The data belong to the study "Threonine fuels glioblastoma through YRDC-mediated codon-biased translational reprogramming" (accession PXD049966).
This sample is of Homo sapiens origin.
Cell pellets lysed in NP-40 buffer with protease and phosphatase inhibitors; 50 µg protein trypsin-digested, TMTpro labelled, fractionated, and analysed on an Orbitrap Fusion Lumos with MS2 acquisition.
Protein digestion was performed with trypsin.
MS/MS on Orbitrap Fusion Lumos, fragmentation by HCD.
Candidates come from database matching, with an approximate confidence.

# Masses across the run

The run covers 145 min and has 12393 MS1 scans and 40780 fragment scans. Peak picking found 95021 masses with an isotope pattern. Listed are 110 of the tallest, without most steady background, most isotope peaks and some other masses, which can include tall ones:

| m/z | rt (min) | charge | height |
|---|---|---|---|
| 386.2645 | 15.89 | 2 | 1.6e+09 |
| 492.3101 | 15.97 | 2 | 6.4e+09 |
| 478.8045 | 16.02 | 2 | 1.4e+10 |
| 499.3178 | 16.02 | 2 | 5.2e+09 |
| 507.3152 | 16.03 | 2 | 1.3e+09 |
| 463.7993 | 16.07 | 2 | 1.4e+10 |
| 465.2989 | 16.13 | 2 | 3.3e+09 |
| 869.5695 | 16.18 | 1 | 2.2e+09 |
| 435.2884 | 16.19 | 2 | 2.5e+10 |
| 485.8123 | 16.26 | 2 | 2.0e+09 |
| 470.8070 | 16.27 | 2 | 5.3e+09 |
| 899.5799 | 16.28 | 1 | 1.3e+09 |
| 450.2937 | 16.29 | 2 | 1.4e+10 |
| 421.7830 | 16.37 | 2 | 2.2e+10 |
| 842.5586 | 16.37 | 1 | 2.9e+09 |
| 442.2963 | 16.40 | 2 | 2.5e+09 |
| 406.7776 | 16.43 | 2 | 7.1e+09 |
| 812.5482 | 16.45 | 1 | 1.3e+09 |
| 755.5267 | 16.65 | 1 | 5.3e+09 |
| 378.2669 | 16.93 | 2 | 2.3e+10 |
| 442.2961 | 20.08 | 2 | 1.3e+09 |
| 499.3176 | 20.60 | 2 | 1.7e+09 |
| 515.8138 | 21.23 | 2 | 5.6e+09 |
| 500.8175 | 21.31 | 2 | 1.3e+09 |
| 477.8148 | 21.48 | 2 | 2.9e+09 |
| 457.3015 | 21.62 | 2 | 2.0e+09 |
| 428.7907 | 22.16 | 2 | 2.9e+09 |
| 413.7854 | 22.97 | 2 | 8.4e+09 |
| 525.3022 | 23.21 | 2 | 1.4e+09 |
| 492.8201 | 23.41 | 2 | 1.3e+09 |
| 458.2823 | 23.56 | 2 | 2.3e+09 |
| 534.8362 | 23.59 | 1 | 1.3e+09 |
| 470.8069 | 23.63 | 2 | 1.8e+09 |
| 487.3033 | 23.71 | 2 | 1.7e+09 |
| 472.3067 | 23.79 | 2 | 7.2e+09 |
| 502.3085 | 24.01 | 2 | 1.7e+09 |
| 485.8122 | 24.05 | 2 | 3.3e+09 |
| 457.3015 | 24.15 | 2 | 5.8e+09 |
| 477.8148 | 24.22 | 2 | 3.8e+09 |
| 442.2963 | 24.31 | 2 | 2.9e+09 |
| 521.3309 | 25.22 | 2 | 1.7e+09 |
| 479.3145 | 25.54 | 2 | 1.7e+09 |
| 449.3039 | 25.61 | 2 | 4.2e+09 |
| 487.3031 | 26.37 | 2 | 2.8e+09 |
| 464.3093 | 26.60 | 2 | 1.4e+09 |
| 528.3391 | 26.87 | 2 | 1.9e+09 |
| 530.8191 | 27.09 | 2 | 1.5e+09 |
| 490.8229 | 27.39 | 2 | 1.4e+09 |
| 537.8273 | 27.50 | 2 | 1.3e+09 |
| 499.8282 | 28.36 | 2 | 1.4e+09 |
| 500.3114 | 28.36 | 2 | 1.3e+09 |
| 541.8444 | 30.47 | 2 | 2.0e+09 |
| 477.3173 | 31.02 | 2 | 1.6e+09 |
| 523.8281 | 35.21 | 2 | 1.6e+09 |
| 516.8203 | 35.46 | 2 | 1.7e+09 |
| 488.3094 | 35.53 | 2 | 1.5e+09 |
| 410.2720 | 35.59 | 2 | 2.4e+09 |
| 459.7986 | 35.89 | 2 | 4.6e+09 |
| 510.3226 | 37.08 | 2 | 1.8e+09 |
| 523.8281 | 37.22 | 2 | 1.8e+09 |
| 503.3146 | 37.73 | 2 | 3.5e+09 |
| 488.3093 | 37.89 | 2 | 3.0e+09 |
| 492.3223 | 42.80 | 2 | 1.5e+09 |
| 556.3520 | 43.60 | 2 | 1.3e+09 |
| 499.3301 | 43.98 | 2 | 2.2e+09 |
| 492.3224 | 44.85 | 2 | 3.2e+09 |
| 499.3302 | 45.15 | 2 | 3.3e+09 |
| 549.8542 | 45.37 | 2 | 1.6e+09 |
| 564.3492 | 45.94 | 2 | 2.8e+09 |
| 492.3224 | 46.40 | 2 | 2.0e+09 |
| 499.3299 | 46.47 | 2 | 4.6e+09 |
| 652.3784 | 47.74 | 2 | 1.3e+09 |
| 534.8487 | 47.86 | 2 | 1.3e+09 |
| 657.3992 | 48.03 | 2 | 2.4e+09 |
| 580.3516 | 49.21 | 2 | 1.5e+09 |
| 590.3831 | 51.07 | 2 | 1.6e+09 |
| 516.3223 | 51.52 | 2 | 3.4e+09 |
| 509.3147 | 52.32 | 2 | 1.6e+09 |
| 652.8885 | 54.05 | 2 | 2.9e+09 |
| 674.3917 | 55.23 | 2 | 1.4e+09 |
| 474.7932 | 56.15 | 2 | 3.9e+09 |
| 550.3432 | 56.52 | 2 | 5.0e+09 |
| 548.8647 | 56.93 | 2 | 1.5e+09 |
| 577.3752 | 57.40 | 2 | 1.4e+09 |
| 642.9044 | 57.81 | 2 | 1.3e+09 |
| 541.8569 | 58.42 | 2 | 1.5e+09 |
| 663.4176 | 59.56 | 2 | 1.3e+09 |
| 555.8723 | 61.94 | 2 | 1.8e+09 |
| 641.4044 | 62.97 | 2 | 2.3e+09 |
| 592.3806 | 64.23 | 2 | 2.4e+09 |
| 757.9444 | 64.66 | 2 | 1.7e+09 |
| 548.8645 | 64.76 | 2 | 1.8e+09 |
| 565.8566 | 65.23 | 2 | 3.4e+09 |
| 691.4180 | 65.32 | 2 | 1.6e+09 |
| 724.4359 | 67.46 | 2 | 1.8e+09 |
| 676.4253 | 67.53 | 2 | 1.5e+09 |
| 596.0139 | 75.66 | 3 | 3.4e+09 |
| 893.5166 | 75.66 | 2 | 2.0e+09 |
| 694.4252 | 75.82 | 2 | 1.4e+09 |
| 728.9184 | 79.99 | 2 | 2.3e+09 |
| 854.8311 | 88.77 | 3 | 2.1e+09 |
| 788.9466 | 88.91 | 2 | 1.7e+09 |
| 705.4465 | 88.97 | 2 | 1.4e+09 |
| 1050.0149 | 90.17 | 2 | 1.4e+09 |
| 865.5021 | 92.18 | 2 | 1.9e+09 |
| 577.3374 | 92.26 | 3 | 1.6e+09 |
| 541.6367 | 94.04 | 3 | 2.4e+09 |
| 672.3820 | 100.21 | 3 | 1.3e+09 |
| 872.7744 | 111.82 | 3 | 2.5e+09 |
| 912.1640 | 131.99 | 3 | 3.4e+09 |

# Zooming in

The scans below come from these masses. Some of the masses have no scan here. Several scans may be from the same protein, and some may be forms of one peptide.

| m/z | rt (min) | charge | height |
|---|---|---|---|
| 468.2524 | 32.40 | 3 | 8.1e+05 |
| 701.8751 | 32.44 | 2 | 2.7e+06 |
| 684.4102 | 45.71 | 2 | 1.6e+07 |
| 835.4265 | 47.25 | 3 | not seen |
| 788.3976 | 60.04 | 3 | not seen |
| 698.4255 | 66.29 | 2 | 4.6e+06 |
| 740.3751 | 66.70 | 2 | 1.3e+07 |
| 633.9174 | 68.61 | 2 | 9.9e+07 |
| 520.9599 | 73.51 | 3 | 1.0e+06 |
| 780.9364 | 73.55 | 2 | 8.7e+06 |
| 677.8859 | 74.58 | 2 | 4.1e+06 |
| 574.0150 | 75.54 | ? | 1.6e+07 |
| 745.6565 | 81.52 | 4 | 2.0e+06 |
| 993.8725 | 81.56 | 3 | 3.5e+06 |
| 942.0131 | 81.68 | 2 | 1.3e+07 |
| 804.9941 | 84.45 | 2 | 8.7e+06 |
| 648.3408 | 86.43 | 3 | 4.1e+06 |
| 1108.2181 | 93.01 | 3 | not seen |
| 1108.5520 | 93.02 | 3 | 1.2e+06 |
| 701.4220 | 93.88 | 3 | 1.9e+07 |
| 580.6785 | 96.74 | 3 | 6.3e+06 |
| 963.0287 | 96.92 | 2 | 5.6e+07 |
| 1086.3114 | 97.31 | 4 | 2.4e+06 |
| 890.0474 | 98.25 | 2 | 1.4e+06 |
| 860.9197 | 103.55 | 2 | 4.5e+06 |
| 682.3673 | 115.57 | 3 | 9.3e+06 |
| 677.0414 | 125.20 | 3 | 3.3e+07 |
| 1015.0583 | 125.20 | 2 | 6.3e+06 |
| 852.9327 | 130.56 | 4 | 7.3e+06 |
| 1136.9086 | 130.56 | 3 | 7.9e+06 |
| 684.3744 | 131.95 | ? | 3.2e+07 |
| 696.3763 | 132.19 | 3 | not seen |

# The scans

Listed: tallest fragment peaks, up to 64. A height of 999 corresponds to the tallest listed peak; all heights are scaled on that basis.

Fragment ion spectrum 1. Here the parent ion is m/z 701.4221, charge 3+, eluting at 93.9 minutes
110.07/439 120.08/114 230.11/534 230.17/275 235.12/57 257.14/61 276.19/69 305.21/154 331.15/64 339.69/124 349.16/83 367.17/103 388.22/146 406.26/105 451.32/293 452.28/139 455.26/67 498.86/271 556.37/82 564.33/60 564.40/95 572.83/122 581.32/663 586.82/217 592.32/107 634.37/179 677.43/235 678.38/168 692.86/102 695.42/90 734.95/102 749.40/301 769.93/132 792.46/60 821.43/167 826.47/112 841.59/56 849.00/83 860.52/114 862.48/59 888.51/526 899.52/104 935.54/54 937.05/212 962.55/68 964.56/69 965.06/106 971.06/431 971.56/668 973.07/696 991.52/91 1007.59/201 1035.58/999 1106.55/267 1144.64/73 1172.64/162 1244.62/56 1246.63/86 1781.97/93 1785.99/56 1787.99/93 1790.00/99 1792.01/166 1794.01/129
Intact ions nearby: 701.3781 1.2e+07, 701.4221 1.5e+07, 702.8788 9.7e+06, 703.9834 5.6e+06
Peaks accounted for:
451.32 → y(1) +K(tmtpro)
564.40 → y(2) +L
498.86 → y(3)(2+) +K(tmtpro)
556.37 → y(4)(2+) +D
677.43 → y(6)(2+) +LE
734.95 → y(7)(2+) +D
792.46 → y(8)(2+) +D
849.00 → y(9)(2+) +I
406.26 → b(1) +(tmtpro)-T
634.37 → b(3) +ID
749.40 → b(4) +D
862.48 → b(5) +L
991.52 → b(6) +E
1106.55 → b(7) +D
769.93 → b(8)(2+) +K(tmtpro)
826.47 → b(9)(2+) +L
695.42 → parent-H2O(3+)
305.21 → cleaved tag
Likeliest peptide: (tmtpro)-TIDDLEDK(tmtpro)LK(tmtpro) (very strong)
Protein: Isoform 2 of Tropomyosin alpha-3 chain (TPM3, P06753-2)

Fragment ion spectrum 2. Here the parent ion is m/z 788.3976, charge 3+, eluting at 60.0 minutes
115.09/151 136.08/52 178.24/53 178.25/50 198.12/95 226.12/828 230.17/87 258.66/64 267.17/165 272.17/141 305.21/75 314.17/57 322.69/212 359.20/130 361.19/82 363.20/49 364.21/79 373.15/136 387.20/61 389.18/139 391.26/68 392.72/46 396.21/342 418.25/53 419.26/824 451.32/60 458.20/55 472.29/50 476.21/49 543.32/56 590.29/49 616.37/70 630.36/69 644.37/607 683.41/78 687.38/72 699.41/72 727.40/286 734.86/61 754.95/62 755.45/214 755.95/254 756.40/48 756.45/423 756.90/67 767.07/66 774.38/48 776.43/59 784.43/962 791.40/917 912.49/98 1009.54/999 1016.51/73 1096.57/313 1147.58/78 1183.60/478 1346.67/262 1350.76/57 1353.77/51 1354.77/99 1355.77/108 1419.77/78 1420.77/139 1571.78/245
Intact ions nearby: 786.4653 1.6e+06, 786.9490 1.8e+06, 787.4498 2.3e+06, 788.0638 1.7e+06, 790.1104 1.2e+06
Peaks accounted for:
272.17 → y(2) +PR
359.20 → y(3) +S
472.29 → y(4) +L
543.32 → y(5) +A
630.36 → y(6) +S
687.38 → y(7) +G
784.43 → y(8) +P
392.72 → y(8)(2+)
912.49 → y(9) +Q
1009.54 → y(10) +P
1096.57 → y(11) +S
1183.60 → y(12) +S
1346.67 → y(13) +Y
1571.78 → y(15) +PQ
419.26 → b(1) +(tmtpro)-N
644.37 → b(3) +PQ
791.40 → b(4) +M(ox)
1016.51 → b(6) +PQ
727.40 → b(4)-CH4SO
774.38 → b(4)-NH3
391.26 → a(1)
616.37 → a(3)
198.12 → internal-PQ-CO
226.12 → internal-PQ
373.15 → internal-PQM(ox)
389.18 → internal-PQY
476.21 → internal-PQYS
136.08 → imm(Y)
305.21 → cleaved tag
Likeliest peptide: (tmtpro)-NPQM(ox)PQYSSPQPGSALSPR picked at isotope +1 (very strong)
Protein: AT-rich interactive domain-containing protein 1A (ARID1A, O14497)

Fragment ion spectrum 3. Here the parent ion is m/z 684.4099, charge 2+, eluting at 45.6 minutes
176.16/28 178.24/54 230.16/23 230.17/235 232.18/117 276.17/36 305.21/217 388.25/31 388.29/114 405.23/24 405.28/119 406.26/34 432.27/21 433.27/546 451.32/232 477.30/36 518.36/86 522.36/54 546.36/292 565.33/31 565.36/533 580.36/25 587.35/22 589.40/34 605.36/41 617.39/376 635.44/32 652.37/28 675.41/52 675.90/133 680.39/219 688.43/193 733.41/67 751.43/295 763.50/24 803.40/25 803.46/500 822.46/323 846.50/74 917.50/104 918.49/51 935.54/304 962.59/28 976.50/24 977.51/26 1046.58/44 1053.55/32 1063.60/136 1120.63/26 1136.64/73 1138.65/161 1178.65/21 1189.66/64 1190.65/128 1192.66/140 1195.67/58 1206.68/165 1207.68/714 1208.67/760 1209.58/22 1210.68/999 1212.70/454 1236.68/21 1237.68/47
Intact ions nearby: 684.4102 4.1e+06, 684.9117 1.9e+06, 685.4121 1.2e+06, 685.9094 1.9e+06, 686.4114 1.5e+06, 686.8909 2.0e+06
Peaks accounted for: no ion series assigned
Likeliest peptide: unknown

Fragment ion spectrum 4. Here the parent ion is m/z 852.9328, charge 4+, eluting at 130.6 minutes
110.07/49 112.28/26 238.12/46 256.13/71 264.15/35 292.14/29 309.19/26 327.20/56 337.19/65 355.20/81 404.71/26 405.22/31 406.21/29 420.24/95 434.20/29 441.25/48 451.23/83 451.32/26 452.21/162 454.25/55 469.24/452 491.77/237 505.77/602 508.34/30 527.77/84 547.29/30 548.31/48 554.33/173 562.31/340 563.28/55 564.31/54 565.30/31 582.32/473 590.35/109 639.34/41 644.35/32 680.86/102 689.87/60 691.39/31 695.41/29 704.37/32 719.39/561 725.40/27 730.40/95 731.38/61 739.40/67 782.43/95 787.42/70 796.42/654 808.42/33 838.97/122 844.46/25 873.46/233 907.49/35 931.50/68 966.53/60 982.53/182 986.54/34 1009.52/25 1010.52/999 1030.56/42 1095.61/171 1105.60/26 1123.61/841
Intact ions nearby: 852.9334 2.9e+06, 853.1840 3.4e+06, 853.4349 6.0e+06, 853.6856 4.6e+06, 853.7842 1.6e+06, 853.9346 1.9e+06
Peaks accounted for:
644.35 → y(6)
731.38 → y(7) +S
844.46 → y(8) +L
931.50 → y(9) +S
1030.56 → y(10) +V
808.42 → b(5)
907.49 → b(6) +V
Likeliest peptide: (tmtpro)-M(ox)GVEAVM(ox)ALLEGTPDTPAC(cam)VVSLSGNQAVR (strong)
Protein: ATP-dependent 6-phosphofructokinase, muscle type (PFKM, P08237)

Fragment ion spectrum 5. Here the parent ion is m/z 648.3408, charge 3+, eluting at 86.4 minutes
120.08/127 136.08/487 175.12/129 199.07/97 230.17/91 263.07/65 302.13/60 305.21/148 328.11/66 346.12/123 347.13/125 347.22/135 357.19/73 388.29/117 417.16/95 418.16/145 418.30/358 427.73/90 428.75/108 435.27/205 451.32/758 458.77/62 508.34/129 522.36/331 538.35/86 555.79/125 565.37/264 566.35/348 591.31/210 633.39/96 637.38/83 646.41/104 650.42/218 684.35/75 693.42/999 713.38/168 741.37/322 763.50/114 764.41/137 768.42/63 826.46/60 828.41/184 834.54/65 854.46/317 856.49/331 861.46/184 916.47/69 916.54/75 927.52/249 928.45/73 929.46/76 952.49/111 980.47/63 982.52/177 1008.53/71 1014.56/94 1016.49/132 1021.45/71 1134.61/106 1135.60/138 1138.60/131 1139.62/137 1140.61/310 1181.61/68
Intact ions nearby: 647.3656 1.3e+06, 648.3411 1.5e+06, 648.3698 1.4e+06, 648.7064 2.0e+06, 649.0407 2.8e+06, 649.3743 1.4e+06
Peaks accounted for:
451.32 → y(1) +K(tmtpro)
566.35 → y(2) +D
713.38 → y(3) +M(ox)
357.19 → y(3)(2+)
828.41 → y(4) +D
929.46 → y(5) +T
1016.49 → y(6) +S
418.30 → b(1) +(tmtpro)-L
565.37 → b(2) +F
693.42 → b(3) +Q
856.49 → b(4) +Y
927.52 → b(5) +A
1014.56 → b(6) +S
764.41 → y(4)-CH4SO
952.49 → y(6)-CH4SO
263.07 → internal-DM(ox)
120.08 → imm(F)
136.08 → imm(Y)
305.21 → cleaved tag
Likeliest peptide: (tmtpro)-LFQYASTDM(ox)DK(tmtpro) (very strong)
Protein: Myocyte-specific enhancer factor 2A (MEF2A, Q02078) (or a close relative)

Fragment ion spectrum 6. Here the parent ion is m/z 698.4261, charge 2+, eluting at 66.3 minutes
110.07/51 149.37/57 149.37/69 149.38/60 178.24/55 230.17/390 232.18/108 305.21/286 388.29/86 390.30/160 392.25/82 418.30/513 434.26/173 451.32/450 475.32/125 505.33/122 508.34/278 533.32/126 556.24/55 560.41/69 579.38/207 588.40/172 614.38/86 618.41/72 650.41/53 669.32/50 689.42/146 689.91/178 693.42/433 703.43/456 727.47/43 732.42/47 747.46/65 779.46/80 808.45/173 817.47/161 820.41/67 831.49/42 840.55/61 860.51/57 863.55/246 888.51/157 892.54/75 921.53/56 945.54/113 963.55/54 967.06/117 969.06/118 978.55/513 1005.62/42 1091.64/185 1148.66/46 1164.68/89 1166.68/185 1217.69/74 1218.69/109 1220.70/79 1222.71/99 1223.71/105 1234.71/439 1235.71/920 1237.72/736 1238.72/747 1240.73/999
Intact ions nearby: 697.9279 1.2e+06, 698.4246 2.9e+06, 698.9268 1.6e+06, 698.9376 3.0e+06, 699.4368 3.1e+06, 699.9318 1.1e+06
Peaks accounted for:
451.32 → y(1) +K(tmtpro)
508.34 → y(2) +G
579.38 → y(3) +A
693.42 → y(4) +N
808.45 → y(5) +D
921.53 → y(6) +L
978.55 → y(7) +G
418.30 → b(1) +(tmtpro)-L
475.32 → b(2) +G
588.40 → b(3) +L
703.43 → b(4) +D
817.47 → b(5) +N
888.51 → b(6) +A
945.54 → b(7) +G
390.30 → a(1)
560.41 → a(3)
860.51 → a(6)
689.42 → parent-H2O(2+)
689.91 → parent-NH3(2+)
305.21 → cleaved tag
Likeliest peptide: (tmtpro)-LGLDNAGK(tmtpro) (very strong)
Protein: Small COPII coat GTPase SAR1B (SAR1B, Q9Y6B6) (or a close relative)

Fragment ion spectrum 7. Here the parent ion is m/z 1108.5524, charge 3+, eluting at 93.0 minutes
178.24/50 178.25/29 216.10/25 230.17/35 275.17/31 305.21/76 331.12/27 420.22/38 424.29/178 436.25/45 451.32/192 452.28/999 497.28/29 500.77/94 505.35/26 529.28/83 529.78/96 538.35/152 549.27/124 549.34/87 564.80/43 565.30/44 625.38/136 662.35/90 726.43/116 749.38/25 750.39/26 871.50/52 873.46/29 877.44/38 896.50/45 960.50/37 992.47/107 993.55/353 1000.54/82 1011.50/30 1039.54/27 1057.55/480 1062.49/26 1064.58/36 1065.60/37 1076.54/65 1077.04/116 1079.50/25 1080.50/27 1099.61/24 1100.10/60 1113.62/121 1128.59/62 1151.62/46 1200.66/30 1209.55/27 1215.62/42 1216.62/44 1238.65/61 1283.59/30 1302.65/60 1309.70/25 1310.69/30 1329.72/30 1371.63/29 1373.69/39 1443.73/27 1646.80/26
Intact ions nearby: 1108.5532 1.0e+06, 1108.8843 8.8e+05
Peaks accounted for:
451.32 → y(1) +K(tmtpro)
538.35 → y(2) +S
625.38 → y(3) +S
726.43 → y(4) +T
873.46 → y(5) +M(ox)
960.50 → y(6) +S
1057.55 → y(7) +P
529.28 → y(7)(2+)
1128.59 → y(8) +A
564.80 → y(8)(2+)
1215.62 → y(9) +S
1302.65 → y(10) +S
1373.69 → y(11) +A
452.28 → b(1) +(tmtpro)-F
549.34 → b(2) +P
871.50 → b(5) +PPQ
1000.54 → b(6) +E
1113.62 → b(7) +L
1200.66 → b(8) +S
1443.73 → b(10) +QD
896.50 → y(6)-CH4SO
993.55 → y(7)-CH4SO
1039.54 → y(7)-H2O
497.28 → y(7)-CH4SO(2+)
1064.58 → y(8)-CH4SO
1151.62 → y(9)-CH4SO
1238.65 → y(10)-CH4SO
1309.70 → y(11)-CH4SO
1310.69 → b(9)-H2O
424.29 → a(1)
216.10 → internal-SQ
331.12 → internal-SQD
420.22 → internal-PPPQ
549.27 → internal-PPPQE
565.30 → internal-PPQEL
662.35 → internal-PPPQEL
305.21 → cleaved tag
529.78 → y(7)(2+) isotope
1216.62 → y(9) isotope
Likeliest peptide: (tmtpro)-FPPPQELSQDSFGSQASSAPSM(ox)TSSK(tmtpro) picked at isotope +1 (very strong)
Protein: AT-rich interactive domain-containing protein 1A (ARID1A, O14497)

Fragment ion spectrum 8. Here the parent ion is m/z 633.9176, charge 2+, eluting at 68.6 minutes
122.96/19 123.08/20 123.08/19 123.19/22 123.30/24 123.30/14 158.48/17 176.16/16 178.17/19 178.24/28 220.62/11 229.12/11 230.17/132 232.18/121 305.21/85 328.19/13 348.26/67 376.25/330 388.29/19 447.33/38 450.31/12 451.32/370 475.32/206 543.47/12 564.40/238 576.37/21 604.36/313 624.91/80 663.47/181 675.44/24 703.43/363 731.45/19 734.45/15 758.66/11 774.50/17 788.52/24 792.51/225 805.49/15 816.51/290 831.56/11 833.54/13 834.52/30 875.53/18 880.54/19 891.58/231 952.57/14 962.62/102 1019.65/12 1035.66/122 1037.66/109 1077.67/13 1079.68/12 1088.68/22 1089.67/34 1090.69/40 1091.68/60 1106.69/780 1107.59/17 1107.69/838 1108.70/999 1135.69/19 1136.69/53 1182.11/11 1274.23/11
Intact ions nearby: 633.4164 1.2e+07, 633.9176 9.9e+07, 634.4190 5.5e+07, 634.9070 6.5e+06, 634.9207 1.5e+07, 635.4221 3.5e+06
Peaks accounted for: no ion series assigned
Likeliest peptide: unknown

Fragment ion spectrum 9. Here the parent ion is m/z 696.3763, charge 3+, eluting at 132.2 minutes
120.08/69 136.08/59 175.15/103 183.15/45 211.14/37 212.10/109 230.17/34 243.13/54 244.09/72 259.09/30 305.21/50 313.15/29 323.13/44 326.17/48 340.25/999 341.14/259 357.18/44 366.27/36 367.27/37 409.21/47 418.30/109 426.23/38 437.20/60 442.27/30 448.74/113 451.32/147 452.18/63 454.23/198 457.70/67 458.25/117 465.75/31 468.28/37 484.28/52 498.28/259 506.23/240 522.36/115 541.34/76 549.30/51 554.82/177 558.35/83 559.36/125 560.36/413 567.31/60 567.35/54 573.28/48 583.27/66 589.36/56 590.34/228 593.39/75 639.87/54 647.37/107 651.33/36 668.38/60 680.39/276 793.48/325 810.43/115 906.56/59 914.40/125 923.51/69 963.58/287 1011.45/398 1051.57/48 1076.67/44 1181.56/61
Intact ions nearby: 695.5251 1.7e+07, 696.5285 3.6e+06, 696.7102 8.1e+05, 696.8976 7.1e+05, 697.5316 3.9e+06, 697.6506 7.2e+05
Peaks accounted for:
458.25 → y(3) +WPR
573.28 → y(4) +D
914.40 → y(7) +PED
457.70 → y(7)(2+)
1011.45 → y(8) +P
506.23 → y(8)(2+)
1181.56 → y(10) +GL
418.30 → b(1) +(tmtpro)-I
680.39 → b(3) +FD
793.48 → b(4) +L
906.56 → b(5) +I
963.58 → b(6) +G
1076.67 → b(7) +L
120.08 → imm(F)
305.21 → cleaved tag
Likeliest peptide: (tmtpro)-IFDLIGLPPEDDWPR (very strong)
Protein: Cyclin-dependent kinase 4 (CDK4, P11802)

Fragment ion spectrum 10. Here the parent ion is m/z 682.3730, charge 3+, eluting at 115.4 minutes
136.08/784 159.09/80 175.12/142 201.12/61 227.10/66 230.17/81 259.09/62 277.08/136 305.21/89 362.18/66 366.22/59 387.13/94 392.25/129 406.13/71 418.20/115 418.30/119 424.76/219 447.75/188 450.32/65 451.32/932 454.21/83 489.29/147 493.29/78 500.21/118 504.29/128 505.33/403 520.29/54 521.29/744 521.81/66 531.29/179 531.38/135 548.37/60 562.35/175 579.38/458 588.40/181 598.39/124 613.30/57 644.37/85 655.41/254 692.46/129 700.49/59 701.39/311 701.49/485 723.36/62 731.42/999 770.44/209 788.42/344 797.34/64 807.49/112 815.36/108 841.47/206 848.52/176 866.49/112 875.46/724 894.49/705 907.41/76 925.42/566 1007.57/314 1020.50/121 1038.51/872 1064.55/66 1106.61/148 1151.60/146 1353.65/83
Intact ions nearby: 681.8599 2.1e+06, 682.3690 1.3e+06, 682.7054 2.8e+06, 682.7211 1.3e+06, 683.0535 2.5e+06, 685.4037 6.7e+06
Peaks accounted for:
451.32 → y(1) +K(tmtpro)
579.38 → y(2) +Q
692.46 → y(3) +L
807.49 → y(4) +D
392.25 → b(1) +(tmtpro)-S
521.29 → b(2) +E
723.36 → b(3) +W(ox)
925.42 → b(5) +SD
1038.51 → b(6) +L
1151.60 → b(7) +L
1353.65 → b(9) +SD
562.35 → y(2)-NH3
907.41 → b(5)-H2O
1020.50 → b(6)-H2O
493.29 → a(2)
159.09 → imm(W)
305.21 → cleaved tag
Likeliest peptide: (tmtpro)-SEW(ox)SDLLSDLQK(tmtpro) (strong)
Protein: ATP-dependent 6-phosphofructokinase, muscle type (PFKM, P08237)
Probable co-eluting peptide: (tmtpro)-SLPEYLYSSGLLQDR (3+), giving y(1) 175.12, y(3) 418.20, b(2) 505.33, y(4) 531.29, y(5) 644.37, y(6) 701.39, b(4) 731.42, y(7) 788.42, y(8) 875.46, b(5) 894.49, b(6) 1007.57

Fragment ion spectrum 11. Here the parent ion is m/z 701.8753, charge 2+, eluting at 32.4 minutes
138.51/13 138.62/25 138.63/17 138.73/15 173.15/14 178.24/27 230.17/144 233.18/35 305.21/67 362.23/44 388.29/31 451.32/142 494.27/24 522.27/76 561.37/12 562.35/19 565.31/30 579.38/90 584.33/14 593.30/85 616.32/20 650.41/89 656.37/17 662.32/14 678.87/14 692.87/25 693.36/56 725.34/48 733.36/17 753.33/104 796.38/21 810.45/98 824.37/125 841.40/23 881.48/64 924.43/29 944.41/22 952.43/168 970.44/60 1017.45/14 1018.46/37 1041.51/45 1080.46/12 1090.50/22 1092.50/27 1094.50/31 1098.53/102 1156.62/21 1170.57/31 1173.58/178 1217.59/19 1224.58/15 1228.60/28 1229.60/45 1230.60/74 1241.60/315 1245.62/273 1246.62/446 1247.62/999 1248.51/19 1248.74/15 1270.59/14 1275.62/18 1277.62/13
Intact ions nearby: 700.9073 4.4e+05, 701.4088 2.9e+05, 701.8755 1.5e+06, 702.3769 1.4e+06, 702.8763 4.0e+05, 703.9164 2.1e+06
Peaks accounted for:
451.32 → y(1) +K(tmtpro)
579.38 → y(2) +Q
650.41 → y(3) +A
810.45 → y(4) +C(cam)
881.48 → y(5) +A
1041.51 → y(6) +C(cam)
362.23 → b(1) +(tmtpro)-G
522.27 → b(2) +C(cam)
593.30 → b(3) +A
753.33 → b(4) +C(cam)
824.37 → b(5) +A
952.43 → b(6) +Q
561.37 → y(2)-H2O
562.35 → y(2)-NH3
494.27 → a(2)
565.31 → a(3)
725.34 → a(4)
796.38 → a(5)
924.43 → a(6)
692.87 → parent-H2O(2+)
693.36 → parent-NH3(2+)
305.21 → cleaved tag
Likeliest peptide: (tmtpro)-GC(cam)AC(cam)AQK(tmtpro) (very strong)
Protein: HAUS augmin-like complex subunit 7 (HAUS7, Q99871)

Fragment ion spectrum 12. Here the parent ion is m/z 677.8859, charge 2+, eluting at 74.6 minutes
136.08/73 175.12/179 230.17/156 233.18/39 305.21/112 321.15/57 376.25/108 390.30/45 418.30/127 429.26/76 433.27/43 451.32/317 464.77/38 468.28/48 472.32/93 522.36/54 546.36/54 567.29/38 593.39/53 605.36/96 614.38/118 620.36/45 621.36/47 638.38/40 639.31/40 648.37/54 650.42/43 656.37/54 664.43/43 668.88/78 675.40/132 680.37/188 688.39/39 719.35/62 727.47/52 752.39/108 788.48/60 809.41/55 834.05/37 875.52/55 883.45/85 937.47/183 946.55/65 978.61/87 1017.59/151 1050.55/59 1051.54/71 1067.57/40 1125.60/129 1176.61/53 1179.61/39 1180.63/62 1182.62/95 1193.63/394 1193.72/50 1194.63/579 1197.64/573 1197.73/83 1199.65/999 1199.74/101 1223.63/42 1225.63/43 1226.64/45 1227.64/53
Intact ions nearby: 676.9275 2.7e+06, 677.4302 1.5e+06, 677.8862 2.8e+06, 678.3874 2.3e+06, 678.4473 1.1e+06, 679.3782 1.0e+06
Peaks accounted for:
175.12 → y(1) +R
567.29 → y(5)
680.37 → y(6) +L
809.41 → y(7) +E
937.47 → y(8) +Q
418.30 → b(1) +(tmtpro)-L
546.36 → b(2) +Q
675.40 → b(3) +E
788.48 → b(4) +L
875.52 → b(5) +S
946.55 → b(6) +A
1017.59 → b(7) +A
321.15 → y(2)-NH3
390.30 → a(1)
668.88 → parent-H2O(2+)
136.08 → imm(Y)
305.21 → cleaved tag
Likeliest peptide: (tmtpro)-LQELSAAYR (very strong)
Protein: mRNA (2'-O-methyladenosine-N(6)-)-methyltransferase (PCIF1, Q9H4Z3)

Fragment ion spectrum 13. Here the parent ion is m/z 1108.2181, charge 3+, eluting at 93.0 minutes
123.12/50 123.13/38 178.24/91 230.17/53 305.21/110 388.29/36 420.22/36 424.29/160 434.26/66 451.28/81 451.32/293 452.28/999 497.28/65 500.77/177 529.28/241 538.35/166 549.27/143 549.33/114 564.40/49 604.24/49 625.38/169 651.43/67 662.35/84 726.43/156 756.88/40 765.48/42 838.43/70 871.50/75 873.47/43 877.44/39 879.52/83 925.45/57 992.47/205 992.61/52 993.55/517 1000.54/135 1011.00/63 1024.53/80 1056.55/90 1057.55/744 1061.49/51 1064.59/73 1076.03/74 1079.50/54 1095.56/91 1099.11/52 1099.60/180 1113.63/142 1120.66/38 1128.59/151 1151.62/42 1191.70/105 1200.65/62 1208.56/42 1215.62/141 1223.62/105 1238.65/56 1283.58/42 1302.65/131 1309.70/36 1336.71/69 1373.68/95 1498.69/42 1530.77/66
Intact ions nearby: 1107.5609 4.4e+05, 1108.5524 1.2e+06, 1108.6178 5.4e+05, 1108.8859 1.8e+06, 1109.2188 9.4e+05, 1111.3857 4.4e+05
Peaks accounted for:
451.32 → y(1) +K(tmtpro)
538.35 → y(2) +S
625.38 → y(3) +S
726.43 → y(4) +T
873.47 → y(5) +M(ox)
1057.55 → y(7) +PS
529.28 → y(7)(2+)
1128.59 → y(8) +A
1215.62 → y(9) +S
1302.65 → y(10) +S
1373.68 → y(11) +A
452.28 → b(1) +(tmtpro)-F
549.33 → b(2) +P
871.50 → b(5) +PPQ
1000.54 → b(6) +E
1113.63 → b(7) +L
1200.65 → b(8) +S
1530.77 → b(11) +QDS
993.55 → y(7)-CH4SO
497.28 → y(7)-CH4SO(2+)
1064.59 → y(8)-CH4SO
1151.62 → y(9)-CH4SO
1238.65 → y(10)-CH4SO
1309.70 → y(11)-CH4SO
424.29 → a(1)
420.22 → internal-PPPQ
549.27 → internal-PPPQE
662.35 → internal-PPPQEL
305.21 → cleaved tag
Likeliest peptide: (tmtpro)-FPPPQELSQDSFGSQASSAPSM(ox)TSSK(tmtpro) (very strong)
Protein: AT-rich interactive domain-containing protein 1A (ARID1A, O14497)

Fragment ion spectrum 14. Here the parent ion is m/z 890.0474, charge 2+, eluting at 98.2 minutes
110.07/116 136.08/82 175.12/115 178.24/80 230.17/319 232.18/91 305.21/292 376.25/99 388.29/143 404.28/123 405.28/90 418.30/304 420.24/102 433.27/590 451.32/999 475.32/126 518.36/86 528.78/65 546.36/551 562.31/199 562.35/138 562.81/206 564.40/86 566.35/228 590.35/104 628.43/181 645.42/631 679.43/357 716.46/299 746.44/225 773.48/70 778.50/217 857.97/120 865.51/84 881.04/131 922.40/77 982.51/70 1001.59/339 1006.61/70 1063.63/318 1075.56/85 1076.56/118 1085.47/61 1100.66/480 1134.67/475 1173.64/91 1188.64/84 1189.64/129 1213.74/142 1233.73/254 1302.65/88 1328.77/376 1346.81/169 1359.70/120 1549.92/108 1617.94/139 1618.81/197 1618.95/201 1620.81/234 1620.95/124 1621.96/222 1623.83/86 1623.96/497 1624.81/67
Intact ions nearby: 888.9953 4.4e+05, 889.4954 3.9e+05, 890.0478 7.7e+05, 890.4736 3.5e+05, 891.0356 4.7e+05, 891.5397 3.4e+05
Peaks accounted for:
451.32 → y(1) +K(tmtpro)
566.35 → y(2) +D
679.43 → y(3) +L
778.50 → y(4) +V
1006.61 → y(6) +DI
1063.63 → y(7) +G
1134.67 → y(8) +A
1233.73 → y(9) +V
1346.81 → y(10) +L
433.27 → b(1) +(tmtpro)-Q
546.36 → b(2) +L
645.42 → b(3) +V
716.46 → b(4) +A
773.48 → b(5) +G
1001.59 → b(7) +DI
1100.66 → b(8) +V
1213.74 → b(9) +L
1328.77 → b(10) +D
405.28 → a(1)
518.36 → a(2)
881.04 → parent-H2O(2+)
305.21 → cleaved tag
Likeliest peptide: (tmtpro)-QLVAGDIVLDK(tmtpro) (very strong)
Protein: AFG2-interacting ribosome maturation factor (AIRIM, Q9NX04)

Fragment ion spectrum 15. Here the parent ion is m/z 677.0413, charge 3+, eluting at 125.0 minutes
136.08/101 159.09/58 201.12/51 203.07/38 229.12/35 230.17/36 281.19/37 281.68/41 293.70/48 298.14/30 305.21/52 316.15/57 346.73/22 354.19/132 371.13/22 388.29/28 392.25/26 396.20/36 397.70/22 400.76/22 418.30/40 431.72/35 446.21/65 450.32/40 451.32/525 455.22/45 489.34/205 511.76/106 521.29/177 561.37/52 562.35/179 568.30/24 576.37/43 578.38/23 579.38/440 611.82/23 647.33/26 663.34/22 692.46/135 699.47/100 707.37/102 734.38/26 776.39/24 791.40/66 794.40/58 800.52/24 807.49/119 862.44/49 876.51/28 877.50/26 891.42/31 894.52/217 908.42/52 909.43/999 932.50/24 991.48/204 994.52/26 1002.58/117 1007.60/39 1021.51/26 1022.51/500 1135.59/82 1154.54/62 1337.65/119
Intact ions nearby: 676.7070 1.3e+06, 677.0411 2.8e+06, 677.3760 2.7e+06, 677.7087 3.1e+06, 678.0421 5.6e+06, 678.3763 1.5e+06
Compared with scan 10, this peptide measures about 16.00 Da lighter. Shared peaks include scan 10's b(1), b(2), y(1), y(2), y(3) and y(4). Shifted by that mass: that scan's b(3) to 707.37, b(5) to 909.43, b(6) to 1022.51, b(7) to 1135.59, b(9) to 1337.65.
Peaks accounted for:
451.32 → y(1) +K(tmtpro)
579.38 → y(2) +Q
692.46 → y(3) +L
346.73 → y(3)(2+)
807.49 → y(4) +D
894.52 → y(5) +S
1007.60 → y(6) +L
392.25 → b(1) +(tmtpro)-S
521.29 → b(2) +E
707.37 → b(3) +W
794.40 → b(4) +S
909.43 → b(5) +D
1022.51 → b(6) +L
1135.59 → b(7) +L
1337.65 → b(9) +SD
561.37 → y(2)-H2O
562.35 → y(2)-NH3
281.68 → y(2)-NH3(2+)
876.51 → y(5)-H2O
877.50 → y(5)-NH3
776.39 → b(4)-H2O
891.42 → b(5)-H2O
994.52 → a(6)
201.12 → internal-LS
203.07 → internal-SD
229.12 → internal-DL
298.14 → internal-SDL-H2O
316.15 → internal-SDL
159.09 → imm(W)
305.21 → cleaved tag
Likeliest peptide: (tmtpro)-SEWSDLLSDLQK(tmtpro) (very strong)
Protein: ATP-dependent 6-phosphofructokinase, muscle type (PFKM, P08237)

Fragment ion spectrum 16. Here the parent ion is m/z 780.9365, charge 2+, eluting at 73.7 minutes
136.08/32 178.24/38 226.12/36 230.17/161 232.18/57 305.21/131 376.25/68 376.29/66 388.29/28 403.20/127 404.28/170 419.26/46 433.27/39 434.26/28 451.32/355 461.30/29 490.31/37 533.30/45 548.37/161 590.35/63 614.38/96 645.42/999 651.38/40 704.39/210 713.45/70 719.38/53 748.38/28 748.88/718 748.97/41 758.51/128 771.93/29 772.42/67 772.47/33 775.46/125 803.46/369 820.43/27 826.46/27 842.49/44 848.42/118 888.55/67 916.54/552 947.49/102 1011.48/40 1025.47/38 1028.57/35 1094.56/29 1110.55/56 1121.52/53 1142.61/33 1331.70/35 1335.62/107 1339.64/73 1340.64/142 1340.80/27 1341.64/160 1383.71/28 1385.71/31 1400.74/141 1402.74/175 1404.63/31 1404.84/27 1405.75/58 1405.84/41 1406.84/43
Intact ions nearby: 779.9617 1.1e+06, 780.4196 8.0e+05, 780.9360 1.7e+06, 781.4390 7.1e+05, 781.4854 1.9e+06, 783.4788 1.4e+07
Peaks accounted for:
451.32 → y(1) +K(tmtpro)
614.38 → y(2) +Y
713.45 → y(3) +V
842.49 → y(4) +E
1028.57 → y(5) +W
1142.61 → y(6) +N
419.26 → b(1) +(tmtpro)-N
533.30 → b(2) +N
719.38 → b(3) +W
848.42 → b(4) +E
947.49 → b(5) +V
1110.55 → b(6) +Y
820.43 → a(4)
771.93 → parent-H2O(2+)
772.42 → parent-NH3(2+)
136.08 → imm(Y)
305.21 → cleaved tag
Likeliest peptide: (tmtpro)-NNWEVYK(tmtpro) (very strong)
Protein: ATP-dependent 6-phosphofructokinase, muscle type (PFKM, P08237)

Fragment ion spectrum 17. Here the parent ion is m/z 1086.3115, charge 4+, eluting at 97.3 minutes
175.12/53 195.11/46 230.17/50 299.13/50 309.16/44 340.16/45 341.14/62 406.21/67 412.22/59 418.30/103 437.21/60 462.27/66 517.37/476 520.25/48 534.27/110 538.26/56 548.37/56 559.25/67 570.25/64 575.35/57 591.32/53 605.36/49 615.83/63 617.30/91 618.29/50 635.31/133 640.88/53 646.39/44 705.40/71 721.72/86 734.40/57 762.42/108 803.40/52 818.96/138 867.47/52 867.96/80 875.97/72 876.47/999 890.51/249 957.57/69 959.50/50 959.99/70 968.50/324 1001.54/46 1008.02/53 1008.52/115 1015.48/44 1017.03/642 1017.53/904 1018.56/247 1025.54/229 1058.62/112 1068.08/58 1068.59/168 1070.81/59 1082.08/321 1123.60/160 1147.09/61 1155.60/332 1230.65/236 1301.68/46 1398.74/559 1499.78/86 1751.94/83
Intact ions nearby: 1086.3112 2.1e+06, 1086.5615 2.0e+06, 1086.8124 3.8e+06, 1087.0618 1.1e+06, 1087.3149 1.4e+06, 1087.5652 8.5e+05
Peaks accounted for:
175.12 → y(1) +R
462.27 → y(4) +STV
575.35 → y(5) +L
646.39 → y(6) +A
890.51 → y(8) +PF
1018.56 → y(9) +Q
1230.65 → y(11) +PD
615.83 → y(11)(2+)
1301.68 → y(12) +A
1398.74 → y(13) +P
1499.78 → y(14) +T
1017.03 → y(19)(2+)
1147.09 → y(21)(2+) +LM(ox)
605.36 → b(4)
734.40 → b(5) +E
640.88 → b(7)(2+) +NK(tmtpro)
705.40 → b(8)(2+) +E
762.42 → b(9)(2+) +N
818.96 → b(10)(2+) +L
1751.94 → b(11) +D
876.47 → b(11)(2+)
1025.54 → b(14)(2+) +PSN
1082.08 → b(15)(2+) +L
1155.60 → b(16)(2+) +M(ox)
1001.54 → y(9)-NH3
1008.02 → y(19)-H2O(2+)
1008.52 → y(19)-NH3(2+)
867.47 → b(11)-H2O(2+)
867.96 → b(11)-NH3(2+)
959.99 → b(13)-NH3(2+)
195.11 → internal-PP
299.13 → internal-PSN
309.16 → internal-PPN
340.16 → internal-PNQ
341.14 → internal-PDQ
406.21 → internal-PPPN
412.22 → internal-PSNL
437.21 → internal-PPNQ
534.27 → internal-PPPNQ
538.26 → internal-PPNQT
559.25 → internal-PSNLM(ox)
635.31 → internal-PPPNQT
1017.53 → y(19)(2+) isotope
Likeliest peptide: (tmtpro)-GTAAENK(tmtpro)ENLDPSNLM(ox)PPPNQTPAPDQPFALSTVR (very strong)
Protein: Holocytochrome c-type synthase (HCCS, P53701)

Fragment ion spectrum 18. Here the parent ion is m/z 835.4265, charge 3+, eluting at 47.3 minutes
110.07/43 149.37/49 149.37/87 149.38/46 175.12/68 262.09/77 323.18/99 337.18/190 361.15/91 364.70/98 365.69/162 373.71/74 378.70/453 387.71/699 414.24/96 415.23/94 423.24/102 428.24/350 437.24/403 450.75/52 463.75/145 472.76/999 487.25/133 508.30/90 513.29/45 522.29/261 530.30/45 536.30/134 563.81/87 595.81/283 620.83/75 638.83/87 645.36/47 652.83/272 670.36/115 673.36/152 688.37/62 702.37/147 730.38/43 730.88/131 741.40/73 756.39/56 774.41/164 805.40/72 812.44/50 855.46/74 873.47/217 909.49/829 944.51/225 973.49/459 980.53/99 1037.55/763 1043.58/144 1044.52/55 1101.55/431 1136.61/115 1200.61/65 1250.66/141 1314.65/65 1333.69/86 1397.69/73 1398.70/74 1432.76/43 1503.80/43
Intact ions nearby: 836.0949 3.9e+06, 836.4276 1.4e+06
Peaks accounted for:
175.12 → y(1) +R
530.30 → y(5)
805.40 → y(8) +AGM(ox)
973.49 → y(10) +PA
487.25 → y(10)(2+)
1044.52 → y(11) +A
1101.55 → y(12) +G
1200.61 → y(13) +V
1314.65 → y(14) +N
536.30 → b(3) +(tmtpro)-SGS
673.36 → b(4) +H
337.18 → b(4)(2+)
774.41 → b(5) +T
387.71 → b(5)(2+)
873.47 → b(6) +V
437.24 → b(6)(2+)
944.51 → b(7) +A
472.76 → b(7)(2+)
1043.58 → b(8) +V
522.29 → b(8)(2+)
595.81 → b(9)(2+) +M(ox)
652.83 → b(10)(2+) +N
702.37 → b(11)(2+) +V
730.88 → b(12)(2+) +G
670.36 → y(7)-CH4SO
741.40 → y(8)-CH4SO
812.44 → y(9)-CH4SO
909.49 → y(10)-CH4SO
980.53 → y(11)-CH4SO
1037.55 → y(12)-CH4SO
1136.61 → y(13)-CH4SO
1250.66 → y(14)-CH4SO
1397.69 → y(15)-CH4SO
756.39 → b(5)-H2O
378.70 → b(5)-H2O(2+)
855.46 → b(6)-H2O
428.24 → b(6)-H2O(2+)
463.75 → b(7)-H2O(2+)
645.36 → a(4)
262.09 → internal-M(ox)N
361.15 → internal-VM(ox)N
110.07 → imm(H)
1398.70 → y(15)-CH4SO isotope
Likeliest peptide: (tmtpro)-SGSHTVAVM(ox)NVGAPAAGM(ox)NAAVR (very strong)
Protein: ATP-dependent 6-phosphofructokinase, muscle type (PFKM, P08237)

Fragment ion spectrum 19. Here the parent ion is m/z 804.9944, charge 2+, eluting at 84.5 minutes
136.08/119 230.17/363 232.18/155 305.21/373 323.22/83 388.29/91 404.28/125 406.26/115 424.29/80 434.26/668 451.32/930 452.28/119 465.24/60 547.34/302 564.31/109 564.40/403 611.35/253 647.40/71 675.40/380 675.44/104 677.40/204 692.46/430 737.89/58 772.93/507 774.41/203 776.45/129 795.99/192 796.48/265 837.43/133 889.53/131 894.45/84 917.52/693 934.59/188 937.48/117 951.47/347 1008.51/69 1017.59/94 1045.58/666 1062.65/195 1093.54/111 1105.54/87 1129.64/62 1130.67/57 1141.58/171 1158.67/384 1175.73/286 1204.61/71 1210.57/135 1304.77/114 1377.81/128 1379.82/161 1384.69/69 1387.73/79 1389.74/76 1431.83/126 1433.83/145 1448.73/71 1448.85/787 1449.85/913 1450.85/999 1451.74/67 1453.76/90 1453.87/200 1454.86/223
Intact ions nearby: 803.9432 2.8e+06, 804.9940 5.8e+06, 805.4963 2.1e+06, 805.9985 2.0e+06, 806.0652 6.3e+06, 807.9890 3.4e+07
Peaks accounted for:
451.32 → y(1) +K(tmtpro)
564.40 → y(2) +L
692.46 → y(3) +Q
934.59 → y(5) +EI
1062.65 → y(6) +Q
1175.73 → y(7) +L
434.26 → b(1) +(tmtpro)-E
547.34 → b(2) +L
675.40 → b(3) +Q
917.52 → b(5) +EI
1045.58 → b(6) +Q
1158.67 → b(7) +L
675.44 → y(3)-NH3
406.26 → a(1)
647.40 → a(3)
889.53 → a(5)
1017.59 → a(6)
1130.67 → a(7)
795.99 → parent-H2O(2+)
796.48 → parent-NH3(2+)
305.21 → cleaved tag
Likeliest peptide: (tmtpro)-ELQEIQLK(tmtpro) (weak); alternatively (tmtpro)-EIQEIQLK(tmtpro) (weak)
Protein: Isoform 2 of Tropomyosin alpha-3 chain (TPM3, P06753-2) (or a close relative)

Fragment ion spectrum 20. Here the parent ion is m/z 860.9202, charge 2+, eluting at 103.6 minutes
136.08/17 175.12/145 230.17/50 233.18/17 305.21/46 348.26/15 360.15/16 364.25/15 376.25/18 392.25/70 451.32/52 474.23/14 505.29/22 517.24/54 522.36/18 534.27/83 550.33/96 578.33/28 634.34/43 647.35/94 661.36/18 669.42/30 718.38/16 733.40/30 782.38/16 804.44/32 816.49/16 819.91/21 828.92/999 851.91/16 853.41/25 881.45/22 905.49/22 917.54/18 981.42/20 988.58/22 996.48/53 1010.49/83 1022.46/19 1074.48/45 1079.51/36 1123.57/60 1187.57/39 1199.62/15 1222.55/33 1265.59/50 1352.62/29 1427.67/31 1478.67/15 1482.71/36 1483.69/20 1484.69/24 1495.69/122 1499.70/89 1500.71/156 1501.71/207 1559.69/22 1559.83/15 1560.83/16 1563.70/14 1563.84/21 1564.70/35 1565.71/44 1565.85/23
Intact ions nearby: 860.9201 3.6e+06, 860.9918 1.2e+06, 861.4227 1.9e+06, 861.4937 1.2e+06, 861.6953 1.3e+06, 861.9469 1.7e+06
Peaks accounted for:
175.12 → y(1) +R
534.27 → y(4) +PFD
647.35 → y(5) +L
996.48 → y(8) +GYE
392.25 → b(1) +(tmtpro)-S
578.33 → b(2) +W
782.38 → b(4) +M(ox)G
1074.48 → b(6) +YE
1187.57 → b(7) +L
517.24 → y(4)-NH3
1079.51 → y(9)-CH4SO
1265.59 → y(10)-CH4SO
661.36 → b(3)-CH4SO
718.38 → b(4)-CH4SO
881.45 → b(5)-CH4SO
1010.49 → b(6)-CH4SO
1123.57 → b(7)-CH4SO
364.25 → a(1)
550.33 → a(2)
828.92 → parent-CH4SO(2+)
851.91 → parent-H2O(2+)
360.15 → internal-PFD
136.08 → imm(Y)
305.21 → cleaved tag
Likeliest peptide: (tmtpro)-SWM(ox)GYELPFDR (very strong)
Protein: Holocytochrome c-type synthase (HCCS, P53701)

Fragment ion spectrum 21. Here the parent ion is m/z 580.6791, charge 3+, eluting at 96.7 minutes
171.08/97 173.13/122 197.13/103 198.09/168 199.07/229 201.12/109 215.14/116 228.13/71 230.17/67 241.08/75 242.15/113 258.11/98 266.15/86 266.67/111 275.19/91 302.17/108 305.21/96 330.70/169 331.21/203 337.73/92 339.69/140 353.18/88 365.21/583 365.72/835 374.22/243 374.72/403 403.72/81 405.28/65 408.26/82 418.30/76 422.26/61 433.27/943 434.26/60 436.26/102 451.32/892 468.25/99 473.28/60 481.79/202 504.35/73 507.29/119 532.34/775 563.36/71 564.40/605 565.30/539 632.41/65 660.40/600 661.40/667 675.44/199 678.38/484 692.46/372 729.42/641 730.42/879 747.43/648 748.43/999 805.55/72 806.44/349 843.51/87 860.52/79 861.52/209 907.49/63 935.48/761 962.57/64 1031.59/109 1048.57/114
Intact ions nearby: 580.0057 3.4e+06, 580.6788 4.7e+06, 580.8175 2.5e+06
Peaks accounted for:
451.32 → y(1) +K(tmtpro)
564.40 → y(2) +L
692.46 → y(3) +Q
805.55 → y(4) +I
436.26 → b(1) +(tmtpro)-M
565.30 → b(2) +E
678.38 → b(3) +L
806.44 → b(4) +Q
935.48 → b(5) +E
1048.57 → b(6) +I
675.44 → y(3)-NH3
408.26 → a(1)
907.49 → a(5)
305.21 → cleaved tag
Likeliest peptide: (tmtpro)-MELQEIQLK(tmtpro) (moderate); alternatively (tmtpro)-MEIQEIQLK(tmtpro) (very weak)
Protein: Isoform 2 of Tropomyosin alpha-3 chain (TPM3, P06753-2) (or a close relative)

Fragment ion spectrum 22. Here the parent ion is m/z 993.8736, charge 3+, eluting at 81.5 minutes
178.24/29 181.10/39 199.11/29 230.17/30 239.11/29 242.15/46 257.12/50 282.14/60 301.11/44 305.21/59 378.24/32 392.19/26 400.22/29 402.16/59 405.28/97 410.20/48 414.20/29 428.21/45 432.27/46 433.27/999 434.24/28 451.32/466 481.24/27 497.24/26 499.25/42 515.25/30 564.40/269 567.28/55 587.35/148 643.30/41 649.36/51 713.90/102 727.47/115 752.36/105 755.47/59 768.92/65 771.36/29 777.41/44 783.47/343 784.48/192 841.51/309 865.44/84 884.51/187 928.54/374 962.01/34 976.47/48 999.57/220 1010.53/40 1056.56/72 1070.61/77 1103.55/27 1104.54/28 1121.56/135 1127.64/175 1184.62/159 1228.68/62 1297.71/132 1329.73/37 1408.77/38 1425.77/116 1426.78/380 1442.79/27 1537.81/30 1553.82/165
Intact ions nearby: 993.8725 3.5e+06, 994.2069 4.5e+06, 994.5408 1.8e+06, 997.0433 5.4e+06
Peaks accounted for:
451.32 → y(1) +K(tmtpro)
564.40 → y(2) +I
727.47 → y(3) +Y
784.48 → y(4) +G
841.51 → y(5) +G
928.54 → y(6) +S
999.57 → y(7) +A
1070.61 → y(8) +A
1127.64 → y(9) +G
1228.68 → y(10) +T
1329.73 → y(11) +T
1426.78 → y(12) +P
713.90 → y(12)(2+)
433.27 → b(1) +(tmtpro)-Q
587.35 → b(3) +PG
783.47 → b(5) +PV
884.51 → b(6) +T
1056.56 → b(8) +N(deam)G
1184.62 → b(9) +Q
1297.71 → b(10) +L
1425.77 → b(11) +Q
1553.82 → b(12) +Q
1408.77 → y(12)-H2O
1537.81 → y(13)-NH3
768.92 → y(13)-H2O(2+)
405.28 → a(1)
755.47 → a(5)
181.10 → internal-PT-H2O
199.11 → internal-PT
242.15 → internal-QL
257.12 → internal-QQ
301.11 → internal-N(deam)GQ
402.16 → internal-TN(deam)GQ
414.20 → internal-N(deam)GQL
428.21 → internal-QPTT
499.25 → internal-PTTGAA
567.28 → internal-PGPVTN(deam)
305.21 → cleaved tag
Likeliest peptide: (tmtpro)-QPGPVTN(deam)GQLQQPTTGAASGGYIK(tmtpro) (strong)
Protein: Synaptosomal-associated protein 23 (SNAP23, O00161)

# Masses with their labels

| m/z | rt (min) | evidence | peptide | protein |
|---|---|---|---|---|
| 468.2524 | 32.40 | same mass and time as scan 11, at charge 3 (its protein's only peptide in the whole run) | (tmtpro)-GC(cam)AC(cam)AQK(tmtpro) | HAUS7 (rests on one peptide) |
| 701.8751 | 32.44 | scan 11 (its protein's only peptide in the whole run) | (tmtpro)-GC(cam)AC(cam)AQK(tmtpro) | HAUS7 (rests on one peptide) |
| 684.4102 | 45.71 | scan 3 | unassigned | - |
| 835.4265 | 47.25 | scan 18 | (tmtpro)-SGSHTVAVM(ox)NVGAPAAGM(ox)NAAVR | PFKM |
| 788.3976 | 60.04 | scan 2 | (tmtpro)-NPQM(ox)PQYSSPQPGSALSPR picked at isotope +1 | ARID1A |
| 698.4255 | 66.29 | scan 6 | (tmtpro)-LGLDNAGK(tmtpro) | SAR1B (or a close relative) |
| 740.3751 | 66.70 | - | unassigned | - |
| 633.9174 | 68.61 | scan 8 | unassigned | - |
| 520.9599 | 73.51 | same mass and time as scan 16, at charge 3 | (tmtpro)-NNWEVYK(tmtpro) | PFKM |
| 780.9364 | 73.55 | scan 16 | (tmtpro)-NNWEVYK(tmtpro) | PFKM |
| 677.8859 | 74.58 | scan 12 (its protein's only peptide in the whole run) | (tmtpro)-LQELSAAYR | PCIF1 (rests on one peptide) |
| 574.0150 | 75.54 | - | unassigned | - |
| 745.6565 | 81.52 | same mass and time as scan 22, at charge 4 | (tmtpro)-QPGPVTN(deam)GQLQQPTTGAASGGYIK(tmtpro) | SNAP23 |
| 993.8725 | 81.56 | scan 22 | (tmtpro)-QPGPVTN(deam)GQLQQPTTGAASGGYIK(tmtpro) | SNAP23 |
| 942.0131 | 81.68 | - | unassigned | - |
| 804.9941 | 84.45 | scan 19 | (tmtpro)-ELQEIQLK(tmtpro) (I or L uncertain) | TPM3 (or a close relative) |
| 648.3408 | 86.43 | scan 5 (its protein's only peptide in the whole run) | (tmtpro)-LFQYASTDM(ox)DK(tmtpro) | MEF2A (or a close relative) (rests on one peptide) |
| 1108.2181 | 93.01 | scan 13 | (tmtpro)-FPPPQELSQDSFGSQASSAPSM(ox)TSSK(tmtpro) | ARID1A |
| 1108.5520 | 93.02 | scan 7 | (tmtpro)-FPPPQELSQDSFGSQASSAPSM(ox)TSSK(tmtpro) picked at isotope +1 | ARID1A |
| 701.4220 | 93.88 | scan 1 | (tmtpro)-TIDDLEDK(tmtpro)LK(tmtpro) | TPM3 |
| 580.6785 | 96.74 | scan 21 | (tmtpro)-MELQEIQLK(tmtpro) (I or L uncertain) | TPM3 (or a close relative) |
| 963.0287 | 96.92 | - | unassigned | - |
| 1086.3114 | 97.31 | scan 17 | (tmtpro)-GTAAENK(tmtpro)ENLDPSNLM(ox)PPPNQTPAPDQPFALSTVR | HCCS |
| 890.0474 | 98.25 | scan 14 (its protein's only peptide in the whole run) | (tmtpro)-QLVAGDIVLDK(tmtpro) | AIRIM (rests on one peptide) |
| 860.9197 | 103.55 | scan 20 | (tmtpro)-SWM(ox)GYELPFDR | HCCS |
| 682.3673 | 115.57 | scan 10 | (tmtpro)-SEW(ox)SDLLSDLQK(tmtpro) | PFKM |
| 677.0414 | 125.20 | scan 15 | (tmtpro)-SEWSDLLSDLQK(tmtpro) | PFKM |
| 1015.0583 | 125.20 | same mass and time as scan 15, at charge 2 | (tmtpro)-SEWSDLLSDLQK(tmtpro) | PFKM |
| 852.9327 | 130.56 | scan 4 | (tmtpro)-M(ox)GVEAVM(ox)ALLEGTPDTPAC(cam)VVSLSGNQAVR | PFKM |
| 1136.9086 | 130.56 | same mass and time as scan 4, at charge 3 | (tmtpro)-M(ox)GVEAVM(ox)ALLEGTPDTPAC(cam)VVSLSGNQAVR | PFKM |
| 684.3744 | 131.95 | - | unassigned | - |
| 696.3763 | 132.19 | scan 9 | (tmtpro)-IFDLIGLPPEDDWPR | CDK4 |

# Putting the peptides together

- Scans 1, 19 and 21: 3 peptides of Isoform 2 of Tropomyosin alpha-3 chain (TPM3, P06753-2). These scans cover residues 105-113 and 216-225 of its 248 residues. 2 of the peptides could also come from a close relative.
- Scans 2, 7 and 13: 2 peptides of AT-rich interactive domain-containing protein 1A (ARID1A, O14497). These scans cover residues 597-622 and 756-774 of its 2285 residues.
- Scans 4, 10, 15, 16 and 18: 4 peptides of ATP-dependent 6-phosphofructokinase, muscle type (PFKM, P08237). These scans cover residues 130-141, 316-345, 380-386 and 398-420 of its 780 residues.
- Scans 17 and 20: 2 peptides of Holocytochrome c-type synthase (HCCS, P53701). These scans cover residues 70-104 and 200-210 of its 268 residues.